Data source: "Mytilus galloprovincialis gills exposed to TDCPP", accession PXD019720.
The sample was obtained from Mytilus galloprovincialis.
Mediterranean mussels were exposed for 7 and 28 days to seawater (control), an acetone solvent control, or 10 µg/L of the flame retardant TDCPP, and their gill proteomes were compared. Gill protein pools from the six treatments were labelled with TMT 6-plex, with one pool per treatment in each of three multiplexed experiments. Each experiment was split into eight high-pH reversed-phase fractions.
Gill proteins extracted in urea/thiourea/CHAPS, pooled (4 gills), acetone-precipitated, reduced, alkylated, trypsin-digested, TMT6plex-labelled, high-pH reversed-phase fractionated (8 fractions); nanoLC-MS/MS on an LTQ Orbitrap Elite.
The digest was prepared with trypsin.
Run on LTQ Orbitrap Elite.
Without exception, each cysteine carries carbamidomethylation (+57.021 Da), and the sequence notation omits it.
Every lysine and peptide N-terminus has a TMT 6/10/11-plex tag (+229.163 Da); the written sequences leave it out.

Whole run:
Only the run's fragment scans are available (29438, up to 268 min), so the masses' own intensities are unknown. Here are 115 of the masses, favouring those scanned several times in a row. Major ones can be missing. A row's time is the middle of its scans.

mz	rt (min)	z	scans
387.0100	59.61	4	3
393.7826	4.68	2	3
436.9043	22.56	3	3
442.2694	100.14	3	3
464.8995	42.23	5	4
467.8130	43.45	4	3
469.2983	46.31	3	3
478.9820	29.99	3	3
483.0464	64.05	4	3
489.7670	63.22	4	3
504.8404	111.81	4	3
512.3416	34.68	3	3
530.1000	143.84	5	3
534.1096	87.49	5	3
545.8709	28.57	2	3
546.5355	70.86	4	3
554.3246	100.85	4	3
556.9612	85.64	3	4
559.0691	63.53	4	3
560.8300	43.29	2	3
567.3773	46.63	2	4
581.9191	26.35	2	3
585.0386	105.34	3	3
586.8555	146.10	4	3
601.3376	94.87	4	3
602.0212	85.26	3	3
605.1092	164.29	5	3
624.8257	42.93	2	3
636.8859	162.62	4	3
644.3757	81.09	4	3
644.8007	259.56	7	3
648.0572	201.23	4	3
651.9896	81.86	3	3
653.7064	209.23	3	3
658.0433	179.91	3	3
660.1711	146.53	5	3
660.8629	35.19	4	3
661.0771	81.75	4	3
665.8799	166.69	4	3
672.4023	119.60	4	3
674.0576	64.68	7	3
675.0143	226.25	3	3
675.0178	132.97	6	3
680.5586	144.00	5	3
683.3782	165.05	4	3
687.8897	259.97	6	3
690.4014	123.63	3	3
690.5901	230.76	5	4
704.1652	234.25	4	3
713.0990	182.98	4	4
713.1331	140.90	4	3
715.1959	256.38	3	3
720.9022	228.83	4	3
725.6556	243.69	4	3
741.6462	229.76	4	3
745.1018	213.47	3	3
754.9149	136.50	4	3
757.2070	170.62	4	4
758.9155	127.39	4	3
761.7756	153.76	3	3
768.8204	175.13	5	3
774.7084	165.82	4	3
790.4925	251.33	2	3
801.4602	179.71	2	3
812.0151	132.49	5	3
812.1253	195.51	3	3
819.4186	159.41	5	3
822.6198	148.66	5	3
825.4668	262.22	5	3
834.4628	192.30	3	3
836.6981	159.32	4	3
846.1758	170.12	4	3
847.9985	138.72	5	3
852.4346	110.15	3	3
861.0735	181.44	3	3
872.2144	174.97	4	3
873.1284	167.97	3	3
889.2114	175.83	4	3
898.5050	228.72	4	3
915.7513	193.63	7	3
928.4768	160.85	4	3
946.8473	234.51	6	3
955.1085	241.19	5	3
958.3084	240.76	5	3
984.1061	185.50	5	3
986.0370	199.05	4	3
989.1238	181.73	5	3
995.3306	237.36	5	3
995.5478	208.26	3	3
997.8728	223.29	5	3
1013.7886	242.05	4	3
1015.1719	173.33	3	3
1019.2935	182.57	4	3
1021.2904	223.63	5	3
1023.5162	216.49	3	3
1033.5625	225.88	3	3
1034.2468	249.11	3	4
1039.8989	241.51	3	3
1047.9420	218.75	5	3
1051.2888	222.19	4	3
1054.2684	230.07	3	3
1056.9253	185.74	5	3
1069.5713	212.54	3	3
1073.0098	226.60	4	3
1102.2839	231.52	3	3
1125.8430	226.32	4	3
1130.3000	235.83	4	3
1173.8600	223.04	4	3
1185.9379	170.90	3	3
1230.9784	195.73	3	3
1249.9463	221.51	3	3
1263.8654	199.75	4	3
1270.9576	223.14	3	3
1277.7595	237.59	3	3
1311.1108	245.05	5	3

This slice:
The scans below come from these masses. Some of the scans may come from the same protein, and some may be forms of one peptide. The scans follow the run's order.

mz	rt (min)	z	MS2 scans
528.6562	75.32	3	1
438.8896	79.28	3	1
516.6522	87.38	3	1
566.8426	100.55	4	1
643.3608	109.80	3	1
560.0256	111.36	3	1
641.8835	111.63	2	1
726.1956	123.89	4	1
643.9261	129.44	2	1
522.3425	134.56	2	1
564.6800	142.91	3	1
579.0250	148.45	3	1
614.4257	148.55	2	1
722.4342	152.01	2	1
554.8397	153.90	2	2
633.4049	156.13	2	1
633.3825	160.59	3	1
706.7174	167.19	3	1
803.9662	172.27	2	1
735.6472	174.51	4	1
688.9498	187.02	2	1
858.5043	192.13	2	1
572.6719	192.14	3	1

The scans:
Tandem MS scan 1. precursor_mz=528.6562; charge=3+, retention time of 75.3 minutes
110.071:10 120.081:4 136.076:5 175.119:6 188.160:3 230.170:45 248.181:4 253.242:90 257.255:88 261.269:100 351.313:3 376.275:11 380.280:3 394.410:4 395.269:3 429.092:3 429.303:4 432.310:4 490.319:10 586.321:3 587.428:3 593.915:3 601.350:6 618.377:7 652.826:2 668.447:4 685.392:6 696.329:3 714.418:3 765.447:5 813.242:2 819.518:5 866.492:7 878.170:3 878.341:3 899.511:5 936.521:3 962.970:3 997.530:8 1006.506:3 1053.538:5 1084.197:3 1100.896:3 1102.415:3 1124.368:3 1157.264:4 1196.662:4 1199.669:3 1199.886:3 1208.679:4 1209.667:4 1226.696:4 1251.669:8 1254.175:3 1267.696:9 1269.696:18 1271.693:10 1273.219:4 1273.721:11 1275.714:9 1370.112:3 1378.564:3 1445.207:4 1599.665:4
Fragment matches: imm. F at 120.081, whole tag at 230.170, y1 at 376.275, y2 at 490.319, b1 at 587.428, y3-NH3 at 601.350, y3 at 618.377, y4 at 765.447, b3 at 819.518, y5 at 866.492, y6 at 997.530, b6 at 1208.679
Best match: KMTFQNK (prob. 0.90)

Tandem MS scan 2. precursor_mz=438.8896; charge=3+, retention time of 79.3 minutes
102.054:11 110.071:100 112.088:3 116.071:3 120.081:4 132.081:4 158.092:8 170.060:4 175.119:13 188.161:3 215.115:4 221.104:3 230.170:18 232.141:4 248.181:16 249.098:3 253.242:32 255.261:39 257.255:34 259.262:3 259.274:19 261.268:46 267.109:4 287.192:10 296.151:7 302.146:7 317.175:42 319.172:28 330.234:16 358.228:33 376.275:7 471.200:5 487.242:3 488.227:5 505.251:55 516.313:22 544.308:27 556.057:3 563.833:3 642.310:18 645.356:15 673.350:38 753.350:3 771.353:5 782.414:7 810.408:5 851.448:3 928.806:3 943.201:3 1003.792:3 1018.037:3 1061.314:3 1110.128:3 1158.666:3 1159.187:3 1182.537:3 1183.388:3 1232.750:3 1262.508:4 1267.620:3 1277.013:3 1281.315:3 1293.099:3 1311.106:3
Fragment matches: imm. E at 102.054, imm. H at 110.071, imm. R-NH3 at 112.088, y1-NH3 at 158.092, y1 at 175.119, y2-NH3 at 215.115, whole tag at 230.170, y2 at 232.141, int(EH-H2O) at 249.098, int(EH) at 267.109, b1 at 287.192, y3-NH3 at 302.146, y3 at 319.172, a2 at 330.234, b2 at 358.228, y4-H2O at 487.242, y4-NH3 at 488.227, y4 at 505.251, a3 at 516.313, b3 at 544.308, y5 at 642.310, a4 at 645.356, b4 at 673.350, y6 at 771.353, a5 at 782.414, b5 at 810.408
Best match: GAWEHWSGR (prob. 0.99)

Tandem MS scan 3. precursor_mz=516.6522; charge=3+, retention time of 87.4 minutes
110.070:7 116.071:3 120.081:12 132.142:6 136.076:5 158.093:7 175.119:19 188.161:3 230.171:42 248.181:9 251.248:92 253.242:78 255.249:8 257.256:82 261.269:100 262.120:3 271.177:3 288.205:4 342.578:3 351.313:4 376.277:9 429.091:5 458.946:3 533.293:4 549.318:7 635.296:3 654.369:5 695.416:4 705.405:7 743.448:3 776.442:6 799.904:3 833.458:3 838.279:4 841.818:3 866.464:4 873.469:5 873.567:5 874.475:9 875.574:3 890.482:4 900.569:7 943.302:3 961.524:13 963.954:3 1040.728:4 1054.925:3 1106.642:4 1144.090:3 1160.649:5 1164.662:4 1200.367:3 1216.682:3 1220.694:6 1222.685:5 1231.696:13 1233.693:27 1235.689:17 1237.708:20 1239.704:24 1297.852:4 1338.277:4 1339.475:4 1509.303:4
Fragment matches: imm. F at 120.081, y1-NH3 at 158.093, y1 at 175.119, whole tag at 230.171, y2-NH3 at 271.177, y2 at 288.205, y4 at 549.318, y6 at 705.405, y7 at 776.442, y8-NH3 at 873.469, y8 at 890.482, b5 at 900.569, y9 at 961.524
Best match: KANAGVFNLR (prob. 0.90)

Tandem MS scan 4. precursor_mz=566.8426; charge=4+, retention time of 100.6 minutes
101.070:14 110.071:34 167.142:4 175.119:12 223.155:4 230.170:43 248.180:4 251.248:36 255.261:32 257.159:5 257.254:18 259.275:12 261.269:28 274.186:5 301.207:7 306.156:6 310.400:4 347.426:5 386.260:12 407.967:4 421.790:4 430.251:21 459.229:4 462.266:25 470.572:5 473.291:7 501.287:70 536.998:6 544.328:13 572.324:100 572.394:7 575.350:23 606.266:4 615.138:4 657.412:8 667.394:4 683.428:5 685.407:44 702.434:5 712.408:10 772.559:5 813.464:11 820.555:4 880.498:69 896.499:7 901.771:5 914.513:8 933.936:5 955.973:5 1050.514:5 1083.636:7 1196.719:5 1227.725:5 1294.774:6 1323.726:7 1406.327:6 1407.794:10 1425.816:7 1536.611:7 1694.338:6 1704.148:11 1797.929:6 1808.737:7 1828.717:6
Fragment matches: imm. Q at 101.070, imm. H at 110.071, y1 at 175.119, whole tag at 230.170, y2-NH3 at 257.159, y2 at 274.186, b1 at 301.207, int(PAH) at 306.156, b2 at 430.251, y4 at 462.266, a3 at 473.291, b3 at 501.287, a4 at 544.328, b4 at 572.324, int(TIK) at 572.394, y5 at 575.350, a5 at 657.412, b5-H2O at 667.394, b5 at 685.407, y6 at 712.408, b6 at 813.464, y8 at 880.498, b7-H2O at 896.499, b7 at 914.513
Best match: AEAALQTIKPAHISTVR (prob. 0.99)

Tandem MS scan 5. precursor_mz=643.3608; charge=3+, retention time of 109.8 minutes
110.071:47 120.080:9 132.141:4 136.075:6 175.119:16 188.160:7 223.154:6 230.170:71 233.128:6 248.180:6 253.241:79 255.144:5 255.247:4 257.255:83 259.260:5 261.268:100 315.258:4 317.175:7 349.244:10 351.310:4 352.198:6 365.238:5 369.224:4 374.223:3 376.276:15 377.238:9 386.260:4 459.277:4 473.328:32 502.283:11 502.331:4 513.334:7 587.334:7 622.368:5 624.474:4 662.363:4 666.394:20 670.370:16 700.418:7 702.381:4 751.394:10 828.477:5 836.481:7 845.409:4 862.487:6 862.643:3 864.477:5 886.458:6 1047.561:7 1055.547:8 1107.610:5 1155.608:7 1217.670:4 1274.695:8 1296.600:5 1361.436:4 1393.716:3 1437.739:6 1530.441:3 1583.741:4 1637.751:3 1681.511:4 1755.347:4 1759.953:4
Fragment matches: imm. F at 120.080, imm. Y at 136.075, y1 at 175.119, whole tag at 230.170, y2-NH3 at 255.144, a1 at 349.244, y3-NH3 at 352.198, y3 at 369.224, b1 at 377.238, y6 at 666.394, b5 at 751.394, a6 at 836.481, y8-NH3 at 862.487, b6 at 864.477, y10-NH3 at 1047.561, y12-NH3 at 1217.670, y13-NH3 at 1274.695, y14-NH3 at 1437.739
Best match: FPYGGLNAGRPVTPPR (prob. 0.90)

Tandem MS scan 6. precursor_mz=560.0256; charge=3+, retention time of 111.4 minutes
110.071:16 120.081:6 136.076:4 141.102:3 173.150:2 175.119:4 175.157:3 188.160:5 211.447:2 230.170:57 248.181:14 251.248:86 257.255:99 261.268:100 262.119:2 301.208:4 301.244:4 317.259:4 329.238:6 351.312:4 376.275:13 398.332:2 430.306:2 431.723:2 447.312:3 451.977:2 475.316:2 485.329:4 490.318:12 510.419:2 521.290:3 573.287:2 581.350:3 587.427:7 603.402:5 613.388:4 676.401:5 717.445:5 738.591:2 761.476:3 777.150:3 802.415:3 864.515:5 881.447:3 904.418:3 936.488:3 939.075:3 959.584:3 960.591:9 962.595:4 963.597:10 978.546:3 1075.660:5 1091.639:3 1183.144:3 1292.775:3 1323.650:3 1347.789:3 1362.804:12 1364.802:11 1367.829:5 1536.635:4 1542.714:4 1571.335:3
Fragment matches: imm. F at 120.081, whole tag at 230.170, y1 at 376.275, y2 at 490.318, b1 at 587.427, y3 at 603.402, y4 at 717.445, y5 at 864.515, b5 at 1075.660, y7 at 1091.639
Best match: KINFNLNK (prob. 0.90)

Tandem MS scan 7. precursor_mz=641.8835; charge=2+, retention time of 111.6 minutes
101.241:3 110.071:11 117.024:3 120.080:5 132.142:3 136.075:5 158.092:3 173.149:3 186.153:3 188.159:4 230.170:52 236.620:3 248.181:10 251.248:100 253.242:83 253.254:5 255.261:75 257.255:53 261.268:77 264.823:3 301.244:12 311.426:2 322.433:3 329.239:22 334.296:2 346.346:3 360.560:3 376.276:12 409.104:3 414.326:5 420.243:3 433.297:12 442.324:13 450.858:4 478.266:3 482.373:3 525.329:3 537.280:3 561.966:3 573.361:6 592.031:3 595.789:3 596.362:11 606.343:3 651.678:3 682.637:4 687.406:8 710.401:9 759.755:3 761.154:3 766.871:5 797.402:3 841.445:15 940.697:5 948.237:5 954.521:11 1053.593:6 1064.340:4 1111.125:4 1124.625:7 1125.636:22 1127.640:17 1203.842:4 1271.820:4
Fragment matches: imm. Y at 136.075, whole tag at 230.170, a1 at 301.244, b1 at 329.239, y1 at 376.276, a2 at 414.326, y2 at 433.297, b2 at 442.324, b3 at 573.361, y3 at 596.362, b4 at 687.406, y4 at 710.401, y5 at 841.445, y6 at 954.521
Best match: VLMNYGK (prob. 0.99)

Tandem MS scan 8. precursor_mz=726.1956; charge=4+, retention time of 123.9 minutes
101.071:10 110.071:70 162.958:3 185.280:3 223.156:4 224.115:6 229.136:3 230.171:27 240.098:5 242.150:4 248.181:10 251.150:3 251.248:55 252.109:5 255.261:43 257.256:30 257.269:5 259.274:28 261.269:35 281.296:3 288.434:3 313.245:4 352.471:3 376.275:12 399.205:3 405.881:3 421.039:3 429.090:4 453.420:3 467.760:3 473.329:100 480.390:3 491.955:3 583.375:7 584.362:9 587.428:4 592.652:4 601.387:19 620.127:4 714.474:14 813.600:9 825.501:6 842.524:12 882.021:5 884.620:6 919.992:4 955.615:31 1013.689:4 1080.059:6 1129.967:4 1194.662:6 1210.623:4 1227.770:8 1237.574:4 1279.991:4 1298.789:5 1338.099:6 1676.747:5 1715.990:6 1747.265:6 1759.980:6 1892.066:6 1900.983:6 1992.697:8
Fragment matches: imm. Q at 101.071, imm. H at 110.071, int(HL-CO) at 223.156, int(NH-CO) at 224.115, whole tag at 230.171, int(LQ) at 242.150, int(HL) at 251.150, int(NH) at 252.109, y1 at 376.275, y2 at 473.329, y3-H2O at 583.375, y3-NH3 at 584.362, b1 at 587.428, y3 at 601.387, y4 at 714.474, b3 at 813.600, y5-NH3 at 825.501, y5 at 842.524, b4 at 884.620, y6 at 955.615, b7 at 1227.770
Best match: KLIAQSQQVQNHLLQIQPK (prob. 0.99)

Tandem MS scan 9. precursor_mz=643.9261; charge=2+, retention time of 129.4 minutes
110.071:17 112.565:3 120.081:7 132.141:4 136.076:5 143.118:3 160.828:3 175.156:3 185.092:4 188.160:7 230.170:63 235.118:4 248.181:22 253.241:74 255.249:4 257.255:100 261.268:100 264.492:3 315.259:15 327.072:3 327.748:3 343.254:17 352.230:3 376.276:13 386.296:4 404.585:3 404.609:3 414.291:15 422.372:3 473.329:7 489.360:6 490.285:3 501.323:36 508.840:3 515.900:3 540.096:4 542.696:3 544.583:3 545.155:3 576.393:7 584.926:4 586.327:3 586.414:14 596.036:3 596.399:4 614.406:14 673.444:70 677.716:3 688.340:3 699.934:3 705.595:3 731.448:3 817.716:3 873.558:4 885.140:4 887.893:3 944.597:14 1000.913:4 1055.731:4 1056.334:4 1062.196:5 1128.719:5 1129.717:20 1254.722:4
Fragment matches: whole tag at 230.170, a1 at 315.259, b1 at 343.254, y1 at 376.276, a2 at 386.296, b2 at 414.291, a3 at 473.329, y2 at 489.360, b3 at 501.323, y3 at 576.393, a4 at 586.414, b4-H2O at 596.399, b4 at 614.406, y4 at 673.444, y6 at 873.558, y7 at 944.597
Best match: IASIPSIK (prob. 0.99)

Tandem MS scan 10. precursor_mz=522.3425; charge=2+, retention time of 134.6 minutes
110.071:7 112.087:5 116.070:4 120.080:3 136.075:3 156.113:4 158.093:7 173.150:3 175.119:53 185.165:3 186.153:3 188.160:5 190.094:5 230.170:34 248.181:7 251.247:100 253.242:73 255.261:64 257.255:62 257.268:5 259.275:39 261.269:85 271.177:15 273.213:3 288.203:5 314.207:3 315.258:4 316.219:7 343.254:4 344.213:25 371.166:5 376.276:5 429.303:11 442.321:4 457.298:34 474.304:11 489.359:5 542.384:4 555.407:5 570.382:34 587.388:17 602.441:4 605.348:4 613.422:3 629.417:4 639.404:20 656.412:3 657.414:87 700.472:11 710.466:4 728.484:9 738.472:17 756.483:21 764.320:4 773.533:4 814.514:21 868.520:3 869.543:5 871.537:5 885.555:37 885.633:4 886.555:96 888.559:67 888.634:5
Fragment matches: imm. R-NH3 at 112.087, y1-NH3 at 158.093, y1 at 175.119, whole tag at 230.170, y2-NH3 at 271.177, y2 at 288.203, int(ILS) at 314.207, a1 at 316.219, b1 at 344.213, a2 at 429.303, b2 at 457.298, y4 at 474.304, a3 at 542.384, b3 at 570.382, y5 at 587.388, a4 at 629.417, b4-H2O at 639.404, b4 at 657.414, y6 at 700.472, a5 at 728.484, b5-H2O at 738.472, b5 at 756.483
Best match: NILSVLR (prob. 0.98)

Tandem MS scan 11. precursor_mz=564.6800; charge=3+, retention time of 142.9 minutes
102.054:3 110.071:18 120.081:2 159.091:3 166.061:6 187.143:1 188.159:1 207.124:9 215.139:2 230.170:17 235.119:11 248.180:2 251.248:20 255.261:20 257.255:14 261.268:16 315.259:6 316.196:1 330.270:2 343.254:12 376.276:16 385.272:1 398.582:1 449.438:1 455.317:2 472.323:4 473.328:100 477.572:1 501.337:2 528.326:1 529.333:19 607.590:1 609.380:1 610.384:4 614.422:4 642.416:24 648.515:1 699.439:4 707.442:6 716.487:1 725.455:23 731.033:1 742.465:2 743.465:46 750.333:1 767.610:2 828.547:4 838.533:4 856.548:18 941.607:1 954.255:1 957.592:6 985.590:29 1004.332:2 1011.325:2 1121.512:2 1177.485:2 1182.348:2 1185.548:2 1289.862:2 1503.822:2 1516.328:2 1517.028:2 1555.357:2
Fragment matches: imm. E at 102.054, imm. H at 110.071, imm. W at 159.091, int(LT-CO) at 187.143, int(PH-CO) at 207.124, int(LT) at 215.139, whole tag at 230.170, int(PH) at 235.119, a1 at 315.259, b1 at 343.254, y1 at 376.276, y2-H2O at 455.317, y2 at 473.328, a2 at 501.337, b2 at 529.333, y3 at 610.384, a3 at 614.422, b3 at 642.416, y4 at 707.442, b4-H2O at 725.455, b4 at 743.465, a5 at 828.547, b5-H2O at 838.533, b5 at 856.548, a6 at 957.592, b6 at 985.590
Best match: LWLTLEPHPK (prob. 0.99)

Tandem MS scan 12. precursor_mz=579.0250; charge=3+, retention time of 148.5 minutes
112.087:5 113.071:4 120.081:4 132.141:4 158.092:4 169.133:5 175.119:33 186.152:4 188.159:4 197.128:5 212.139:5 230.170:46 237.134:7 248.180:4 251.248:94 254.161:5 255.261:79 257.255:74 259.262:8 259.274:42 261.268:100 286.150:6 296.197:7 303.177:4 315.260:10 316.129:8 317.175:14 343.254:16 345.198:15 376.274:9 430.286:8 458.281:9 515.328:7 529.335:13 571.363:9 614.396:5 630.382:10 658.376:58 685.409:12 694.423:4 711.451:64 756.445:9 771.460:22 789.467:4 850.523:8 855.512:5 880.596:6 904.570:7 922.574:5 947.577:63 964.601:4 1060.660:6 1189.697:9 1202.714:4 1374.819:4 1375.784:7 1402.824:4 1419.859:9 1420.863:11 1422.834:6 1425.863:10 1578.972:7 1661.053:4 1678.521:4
Fragment matches: imm. R-NH3 at 112.087, y1-NH3 at 158.092, y1 at 175.119, whole tag at 230.170, y2-NH3 at 286.150, int(PVV) at 296.197, y2 at 303.177, a1 at 315.260, b1 at 343.254, y4 at 515.328, b2 at 529.335, y5 at 614.396, a3 at 630.382, b3 at 658.376, y6-NH3 at 694.423, y6 at 711.451, b4 at 771.460, y7-NH3 at 850.523, y8-NH3 at 947.577, y8 at 964.601, y9-NH3 at 1060.660, y10-NH3 at 1189.697, b8-H2O at 1202.714, y11-NH3 at 1375.784
Best match: IWEIPRPVVLQR (prob. 0.99)
Probable second peptide in the scan: DILNAVFKK [z=3] - y1 at 376.274, b2 at 458.281, b3 at 571.363, b4 at 685.409, b5 at 756.445, b6 at 855.512, y3 at 880.596

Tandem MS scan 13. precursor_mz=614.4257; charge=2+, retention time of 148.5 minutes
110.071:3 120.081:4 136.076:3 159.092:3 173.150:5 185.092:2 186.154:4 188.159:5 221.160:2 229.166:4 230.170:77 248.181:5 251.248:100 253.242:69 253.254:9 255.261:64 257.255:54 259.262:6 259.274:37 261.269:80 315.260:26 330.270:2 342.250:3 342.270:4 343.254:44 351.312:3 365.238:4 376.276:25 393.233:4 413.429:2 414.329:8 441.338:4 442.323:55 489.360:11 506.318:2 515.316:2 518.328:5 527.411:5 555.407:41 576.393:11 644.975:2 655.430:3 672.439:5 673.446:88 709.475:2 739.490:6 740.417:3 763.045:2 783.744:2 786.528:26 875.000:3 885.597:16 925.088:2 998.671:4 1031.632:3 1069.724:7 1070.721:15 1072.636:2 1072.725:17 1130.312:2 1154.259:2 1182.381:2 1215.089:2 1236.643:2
Fragment matches: whole tag at 230.170, a1 at 315.260, b1 at 343.254, y1 at 376.276, a2 at 414.329, b2 at 442.323, y2 at 489.360, a3 at 527.411, b3 at 555.407, y3 at 576.393, y4-H2O at 655.430, y4 at 673.446, b5 at 739.490, y5 at 786.528, y6 at 885.597
Best match: IVLPSLK (prob. 0.98)

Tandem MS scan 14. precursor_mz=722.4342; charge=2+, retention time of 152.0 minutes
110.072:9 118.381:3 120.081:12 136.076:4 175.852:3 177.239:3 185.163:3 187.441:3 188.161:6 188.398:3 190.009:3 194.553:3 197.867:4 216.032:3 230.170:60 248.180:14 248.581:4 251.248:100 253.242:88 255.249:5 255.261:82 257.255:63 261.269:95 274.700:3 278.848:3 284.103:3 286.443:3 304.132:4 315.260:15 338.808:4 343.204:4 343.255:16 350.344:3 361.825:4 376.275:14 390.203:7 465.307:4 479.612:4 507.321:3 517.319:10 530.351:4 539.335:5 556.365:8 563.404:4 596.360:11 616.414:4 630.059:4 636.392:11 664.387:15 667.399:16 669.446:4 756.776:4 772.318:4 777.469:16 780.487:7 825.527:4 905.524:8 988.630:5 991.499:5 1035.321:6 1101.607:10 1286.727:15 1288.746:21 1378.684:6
Fragment matches: imm. F at 120.081, imm. Y at 136.076, whole tag at 230.170, a1 at 315.260, b1 at 343.255, y1 at 376.275, b3 at 517.319, y2 at 539.335, y3 at 596.360, a4 at 636.392, b4 at 664.387, y4 at 667.399, b5 at 777.469, y5 at 780.487, b7 at 905.524, y8 at 1101.607
Best match: LSSFIAGYK (prob. 0.99)

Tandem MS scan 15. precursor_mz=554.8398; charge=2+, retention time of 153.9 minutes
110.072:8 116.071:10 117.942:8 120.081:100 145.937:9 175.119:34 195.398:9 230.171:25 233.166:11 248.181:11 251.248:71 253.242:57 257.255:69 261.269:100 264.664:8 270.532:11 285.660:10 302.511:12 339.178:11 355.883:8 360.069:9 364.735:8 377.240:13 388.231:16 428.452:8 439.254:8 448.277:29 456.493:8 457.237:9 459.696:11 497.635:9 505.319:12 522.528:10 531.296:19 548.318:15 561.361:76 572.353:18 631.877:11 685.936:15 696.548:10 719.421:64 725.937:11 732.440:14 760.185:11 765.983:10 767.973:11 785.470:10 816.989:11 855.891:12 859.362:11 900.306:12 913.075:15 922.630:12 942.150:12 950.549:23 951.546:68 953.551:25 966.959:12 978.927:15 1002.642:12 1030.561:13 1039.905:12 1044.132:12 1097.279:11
Fragment matches: imm. F at 120.081, y1 at 175.119, whole tag at 230.171, b1 at 377.240, b2 at 448.277, y4-NH3 at 531.296, y4 at 548.318, b3 at 561.361, y6 at 732.440
Best match: FALPYLR (prob. 0.70)

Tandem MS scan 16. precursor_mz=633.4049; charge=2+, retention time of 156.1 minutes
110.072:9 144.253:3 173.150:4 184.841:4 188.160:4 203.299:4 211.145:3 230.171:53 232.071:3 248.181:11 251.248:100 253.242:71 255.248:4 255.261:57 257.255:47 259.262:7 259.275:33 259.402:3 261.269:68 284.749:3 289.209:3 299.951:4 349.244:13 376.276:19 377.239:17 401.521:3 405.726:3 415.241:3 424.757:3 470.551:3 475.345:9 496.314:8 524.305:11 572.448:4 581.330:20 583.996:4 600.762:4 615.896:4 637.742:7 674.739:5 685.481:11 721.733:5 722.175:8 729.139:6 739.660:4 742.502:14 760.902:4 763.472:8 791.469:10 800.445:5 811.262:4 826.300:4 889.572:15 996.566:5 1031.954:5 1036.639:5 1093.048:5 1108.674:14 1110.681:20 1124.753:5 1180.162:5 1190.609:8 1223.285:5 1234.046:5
Fragment matches: whole tag at 230.171, a1 at 349.244, y1 at 376.276, b1 at 377.239, y2 at 475.345, a2 at 496.314, b2 at 524.305, b3 at 581.330, y4 at 685.481, y5 at 742.502, a5 at 763.472, b5 at 791.469, y6 at 889.572
Best match: FFGPLVK (prob. 0.98)

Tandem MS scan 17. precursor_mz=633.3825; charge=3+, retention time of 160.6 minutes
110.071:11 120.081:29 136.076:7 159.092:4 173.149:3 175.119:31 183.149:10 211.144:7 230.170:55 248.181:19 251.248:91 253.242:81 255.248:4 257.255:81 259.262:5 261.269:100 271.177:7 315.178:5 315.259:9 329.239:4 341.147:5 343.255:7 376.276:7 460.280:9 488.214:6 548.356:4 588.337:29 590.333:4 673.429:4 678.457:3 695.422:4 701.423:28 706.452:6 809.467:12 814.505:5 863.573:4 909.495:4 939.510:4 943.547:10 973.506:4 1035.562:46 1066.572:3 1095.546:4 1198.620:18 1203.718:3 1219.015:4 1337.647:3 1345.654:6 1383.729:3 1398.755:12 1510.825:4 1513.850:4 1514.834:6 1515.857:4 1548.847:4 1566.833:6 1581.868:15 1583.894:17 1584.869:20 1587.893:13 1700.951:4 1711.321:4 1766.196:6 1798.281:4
Fragment matches: imm. F at 120.081, imm. Y at 136.076, y1 at 175.119, whole tag at 230.170, y2-NH3 at 271.177, a1 at 315.259, b1 at 343.255, y4 at 548.356, y5 at 695.422, y6 at 809.467, b3 at 863.573, y8 at 1035.562, y9 at 1198.620, b6 at 1203.718
Best match: IKYPENFFLLR (prob. 0.99)

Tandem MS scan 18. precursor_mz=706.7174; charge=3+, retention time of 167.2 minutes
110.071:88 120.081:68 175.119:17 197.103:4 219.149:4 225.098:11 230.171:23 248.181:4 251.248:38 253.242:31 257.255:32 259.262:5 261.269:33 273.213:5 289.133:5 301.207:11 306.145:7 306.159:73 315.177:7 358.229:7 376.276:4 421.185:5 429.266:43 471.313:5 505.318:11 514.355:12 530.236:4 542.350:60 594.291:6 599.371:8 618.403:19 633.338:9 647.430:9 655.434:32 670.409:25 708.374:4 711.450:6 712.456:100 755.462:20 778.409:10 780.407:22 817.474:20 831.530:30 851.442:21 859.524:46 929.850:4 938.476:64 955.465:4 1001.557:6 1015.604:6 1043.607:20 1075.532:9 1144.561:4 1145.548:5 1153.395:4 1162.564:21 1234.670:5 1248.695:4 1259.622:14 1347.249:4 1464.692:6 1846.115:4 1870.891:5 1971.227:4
Fragment matches: imm. H at 110.071, imm. F at 120.081, y1 at 175.119, int(SH-CO) at 197.103, int(SH) at 225.098, whole tag at 230.171, a1 at 273.213, y2-NH3 at 289.133, b1 at 301.207, int(SAF) at 306.145, y2 at 306.159, y3 at 421.185, b2 at 429.266, a3 at 514.355, b3 at 542.350, y5 at 633.338, b4 at 655.434, b5 at 712.456, y6 at 780.407, a6 at 831.530, y7 at 851.442, b6 at 859.524, y8 at 938.476, b8 at 1043.607, y9 at 1075.532, y10-H2O at 1144.561, y10-NH3 at 1145.548, y10 at 1162.564, y11 at 1259.622
Best match: AQILGFPSHSAFVLDMR (prob. 0.99)

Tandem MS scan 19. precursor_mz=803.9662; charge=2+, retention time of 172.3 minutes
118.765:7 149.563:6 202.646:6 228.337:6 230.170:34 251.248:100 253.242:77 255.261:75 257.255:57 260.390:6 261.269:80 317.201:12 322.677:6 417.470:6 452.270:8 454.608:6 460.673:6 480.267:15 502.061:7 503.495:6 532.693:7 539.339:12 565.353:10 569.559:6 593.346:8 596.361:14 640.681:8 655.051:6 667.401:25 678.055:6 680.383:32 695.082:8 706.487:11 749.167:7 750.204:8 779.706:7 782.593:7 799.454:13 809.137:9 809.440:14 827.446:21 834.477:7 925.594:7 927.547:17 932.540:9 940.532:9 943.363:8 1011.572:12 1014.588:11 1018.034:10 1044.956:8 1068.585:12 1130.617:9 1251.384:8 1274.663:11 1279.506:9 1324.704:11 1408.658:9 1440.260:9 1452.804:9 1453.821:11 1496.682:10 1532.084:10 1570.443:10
Fragment matches: whole tag at 230.170, b1 at 317.201, a2 at 452.270, b2 at 480.267, y2 at 539.339, a3 at 565.353, b3 at 593.346, y3 at 596.361, y4 at 667.401, b4 at 680.383, a5 at 799.454, b5-H2O at 809.440, b5 at 827.446, y6 at 927.547, b6 at 940.532, b7 at 1011.572, y7 at 1014.588, b8 at 1068.585
Best match: SYLSFIAGYK (prob. 0.99)

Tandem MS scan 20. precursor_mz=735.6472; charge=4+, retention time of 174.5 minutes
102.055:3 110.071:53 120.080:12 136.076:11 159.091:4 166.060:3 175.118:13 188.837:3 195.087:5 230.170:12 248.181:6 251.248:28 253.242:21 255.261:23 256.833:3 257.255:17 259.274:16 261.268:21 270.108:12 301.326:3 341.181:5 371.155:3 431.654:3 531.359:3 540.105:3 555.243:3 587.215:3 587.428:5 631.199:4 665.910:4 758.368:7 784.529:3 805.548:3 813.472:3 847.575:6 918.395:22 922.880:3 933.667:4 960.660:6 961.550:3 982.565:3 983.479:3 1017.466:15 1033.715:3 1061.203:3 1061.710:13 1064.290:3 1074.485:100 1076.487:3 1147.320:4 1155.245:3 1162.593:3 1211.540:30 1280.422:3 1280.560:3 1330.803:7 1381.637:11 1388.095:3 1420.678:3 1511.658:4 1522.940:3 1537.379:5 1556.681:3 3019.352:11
Fragment matches: imm. E at 102.055, imm. H at 110.071, imm. F at 120.080, imm. Y at 136.076, y1 at 175.118, int(HG) at 195.087, whole tag at 230.170, int(PGD) at 270.108, int(TPGD) at 371.155, b5^2+ at 531.359, int(PGDVEG) at 555.243, b1 at 587.428, int(CCYF) at 631.199, b8^2+ at 665.910, y5 at 758.368, b3 at 847.575, y6 at 918.395, b4 at 960.660, y7 at 1017.466, a5 at 1033.715, b5 at 1061.710, y8 at 1074.485, y9 at 1211.540, b8 at 1330.803, y11 at 1381.637
Best match: KLFITPGDVEGLHGVCCYFLR (prob. 0.99)

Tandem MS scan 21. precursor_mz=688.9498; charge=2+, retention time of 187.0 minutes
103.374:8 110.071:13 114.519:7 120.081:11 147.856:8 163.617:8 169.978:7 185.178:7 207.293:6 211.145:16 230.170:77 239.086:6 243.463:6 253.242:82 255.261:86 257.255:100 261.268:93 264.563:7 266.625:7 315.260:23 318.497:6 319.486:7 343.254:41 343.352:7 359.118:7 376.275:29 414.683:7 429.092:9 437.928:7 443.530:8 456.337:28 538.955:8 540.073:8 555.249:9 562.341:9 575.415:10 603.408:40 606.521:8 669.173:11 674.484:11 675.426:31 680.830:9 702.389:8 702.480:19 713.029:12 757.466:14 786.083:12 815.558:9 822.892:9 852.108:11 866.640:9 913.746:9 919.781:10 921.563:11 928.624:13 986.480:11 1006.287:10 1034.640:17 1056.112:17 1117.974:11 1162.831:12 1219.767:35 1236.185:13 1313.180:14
Fragment matches: imm. F at 120.081, whole tag at 230.170, a1 at 315.260, b1 at 343.254, y1 at 376.275, b2 at 456.337, y3 at 562.341, a3 at 575.415, b3 at 603.408, a4 at 674.484, y4 at 675.426, b4 at 702.480, y5-NH3 at 757.466, b5 at 815.558, y6 at 921.563, y7 at 1034.640
Best match: LLFVLADK (prob. 0.99)

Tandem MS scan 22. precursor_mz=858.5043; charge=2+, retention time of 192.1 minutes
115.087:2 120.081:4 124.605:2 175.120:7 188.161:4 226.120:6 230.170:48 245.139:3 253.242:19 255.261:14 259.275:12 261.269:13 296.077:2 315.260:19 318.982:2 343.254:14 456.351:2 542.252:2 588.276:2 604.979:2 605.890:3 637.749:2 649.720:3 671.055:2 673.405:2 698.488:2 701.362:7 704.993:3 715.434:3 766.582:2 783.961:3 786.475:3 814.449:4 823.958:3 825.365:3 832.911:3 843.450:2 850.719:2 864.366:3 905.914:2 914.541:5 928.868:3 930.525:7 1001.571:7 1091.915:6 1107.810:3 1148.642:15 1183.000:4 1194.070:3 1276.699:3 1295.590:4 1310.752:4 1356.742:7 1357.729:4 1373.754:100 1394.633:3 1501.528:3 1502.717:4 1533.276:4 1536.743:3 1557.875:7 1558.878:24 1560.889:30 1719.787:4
Fragment matches: imm. F at 120.081, y1 at 175.120, whole tag at 230.170, a1 at 315.260, b1 at 343.254, int(PQFSQ) at 588.276, y6 at 673.405, int(PQFSQI) at 701.362, b4 at 715.434, y8 at 914.541, b6 at 930.525, y9 at 1001.571, y10 at 1148.642, y11 at 1276.699, y12 at 1373.754
Best match: LPQFSQILSQVAR (prob. 0.99)

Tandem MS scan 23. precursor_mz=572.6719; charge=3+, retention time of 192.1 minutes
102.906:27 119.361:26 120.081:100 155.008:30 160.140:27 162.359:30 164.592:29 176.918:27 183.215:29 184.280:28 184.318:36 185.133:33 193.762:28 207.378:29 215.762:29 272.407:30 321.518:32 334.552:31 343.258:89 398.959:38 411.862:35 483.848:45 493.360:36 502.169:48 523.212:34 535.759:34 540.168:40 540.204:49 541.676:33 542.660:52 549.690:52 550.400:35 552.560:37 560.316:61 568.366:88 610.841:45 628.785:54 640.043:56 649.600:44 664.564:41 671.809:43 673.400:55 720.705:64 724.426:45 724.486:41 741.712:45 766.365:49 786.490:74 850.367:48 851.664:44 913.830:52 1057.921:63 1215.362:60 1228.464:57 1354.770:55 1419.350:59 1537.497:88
Fragment matches: imm. F at 120.081, b1 at 343.258, y5 at 560.316, b3 at 568.366, y6 at 673.400, y7 at 786.490, b10-NH3 at 1354.770
Best match: LPQFSQILSQVAR (prob. 0.90)

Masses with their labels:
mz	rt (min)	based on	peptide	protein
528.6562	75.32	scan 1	KMTFQNK	Shootin-1 (A0A8B6HQX5)
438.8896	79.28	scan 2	GAWEHWSGR	Dynein heavy chain, axonemal (A0A8B6FT09)
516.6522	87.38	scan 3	KANAGVFNLR	Patched 1 (A0A8B6DY98)
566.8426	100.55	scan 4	AEAALQTIKPAHISTVR	Dynein heavy chain, axonemal (A0A8B6FT09)
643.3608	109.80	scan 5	FPYGGLNAGRPVTPPR	Serine/threonine-protein phosphatase (A0A8B6EJ43)
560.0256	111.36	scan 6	KINFNLNK	Shootin-1 (A0A8B6HQX5)
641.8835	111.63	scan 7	VLMNYGK	Dynein heavy chain, axonemal (A0A8B6FT09)
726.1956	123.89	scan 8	KLIAQSQQVQNHLLQIQPK	Dynein heavy chain, axonemal (A0A8B6FT09)
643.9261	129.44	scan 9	IASIPSIK	Prostaglandin-H2 D-isomerase / glutathione transferase (A0A8B6BZQ5)
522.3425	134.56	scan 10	NILSVLR	Dynein heavy chain, axonemal (A0A8B6FT09)
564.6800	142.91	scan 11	LWLTLEPHPK	Dynein heavy chain, axonemal (A0A8B6FT09)
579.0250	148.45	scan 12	IWEIPRPVVLQR	Dynein heavy chain, axonemal (A0A8B6FT09)
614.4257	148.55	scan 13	IVLPSLK	Dynein heavy chain, axonemal (A0A8B6FT09)
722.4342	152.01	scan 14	LSSFIAGYK	Dynein heavy chain, axonemal (A0A8B6FT09)
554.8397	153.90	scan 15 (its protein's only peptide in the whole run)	FALPYLR (uncertain)	Uroporphyrinogen decarboxylase (A0A8B6GKB3), if the peptide is right (rests on one peptide)
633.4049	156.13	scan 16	FFGPLVK	Dynein heavy chain, axonemal (A0A8B6FT09)
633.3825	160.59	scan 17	IKYPENFFLLR	Serine/threonine-protein phosphatase (A0A8B6EJ43)
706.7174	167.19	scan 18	AQILGFPSHSAFVLDMR	Patched 1 (A0A8B6DY98)
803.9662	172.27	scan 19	SYLSFIAGYK	Dynein heavy chain, axonemal (A0A8B6FT09)
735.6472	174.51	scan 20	KLFITPGDVEGLHGVCCYFLR	Dynein heavy chain, axonemal (A0A8B6FT09)
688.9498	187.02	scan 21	LLFVLADK	Prostaglandin-H2 D-isomerase / glutathione transferase (A0A8B6BZQ5)
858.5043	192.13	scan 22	LPQFSQILSQVAR	Dynein heavy chain, axonemal (A0A8B6FT09)
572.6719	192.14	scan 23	LPQFSQILSQVAR	Dynein heavy chain, axonemal (A0A8B6FT09)

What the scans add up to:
- Scans 1 and 6: 2 peptides of Shootin-1 (MGAL_10B072167, A0A8B6HQX5). These scans cover residues 91-97 and 178-185 of its 453 residues.
- Scans 2, 4, 7, 8, 10, 11, 12, 13, 14, 16, 19, 20, 22 and 23: 13 peptides of Dynein heavy chain, axonemal (MGAL_10B085544, A0A8B6FT09). These scans cover residues 173-193, 231-237, 414-420, 479-490, 651-657, 1315-1333, 2170-2176, 2547-2555, 2977-2985, 3186-3195, 3303-3319, 3961-3973 and 4137-4146 of its 4635 residues.
- Scans 3 and 18: 2 peptides of Patched 1 (MGAL_10B005736, A0A8B6DY98). These scans cover residues 1226-1242 and 1503-1512 of its 1638 residues.
- Scans 5 and 17: 2 peptides of Serine/threonine-protein phosphatase (MGAL_10B033404, A0A8B6EJ43). These scans cover residues 112-122 and 304-319 of its 328 residues.
- Scans 9 and 21: 2 peptides of Prostaglandin-H2 D-isomerase / glutathione transferase (MGAL_10B031995, A0A8B6BZQ5). These scans cover residues 142-149 and 308-315 of its 326 residues.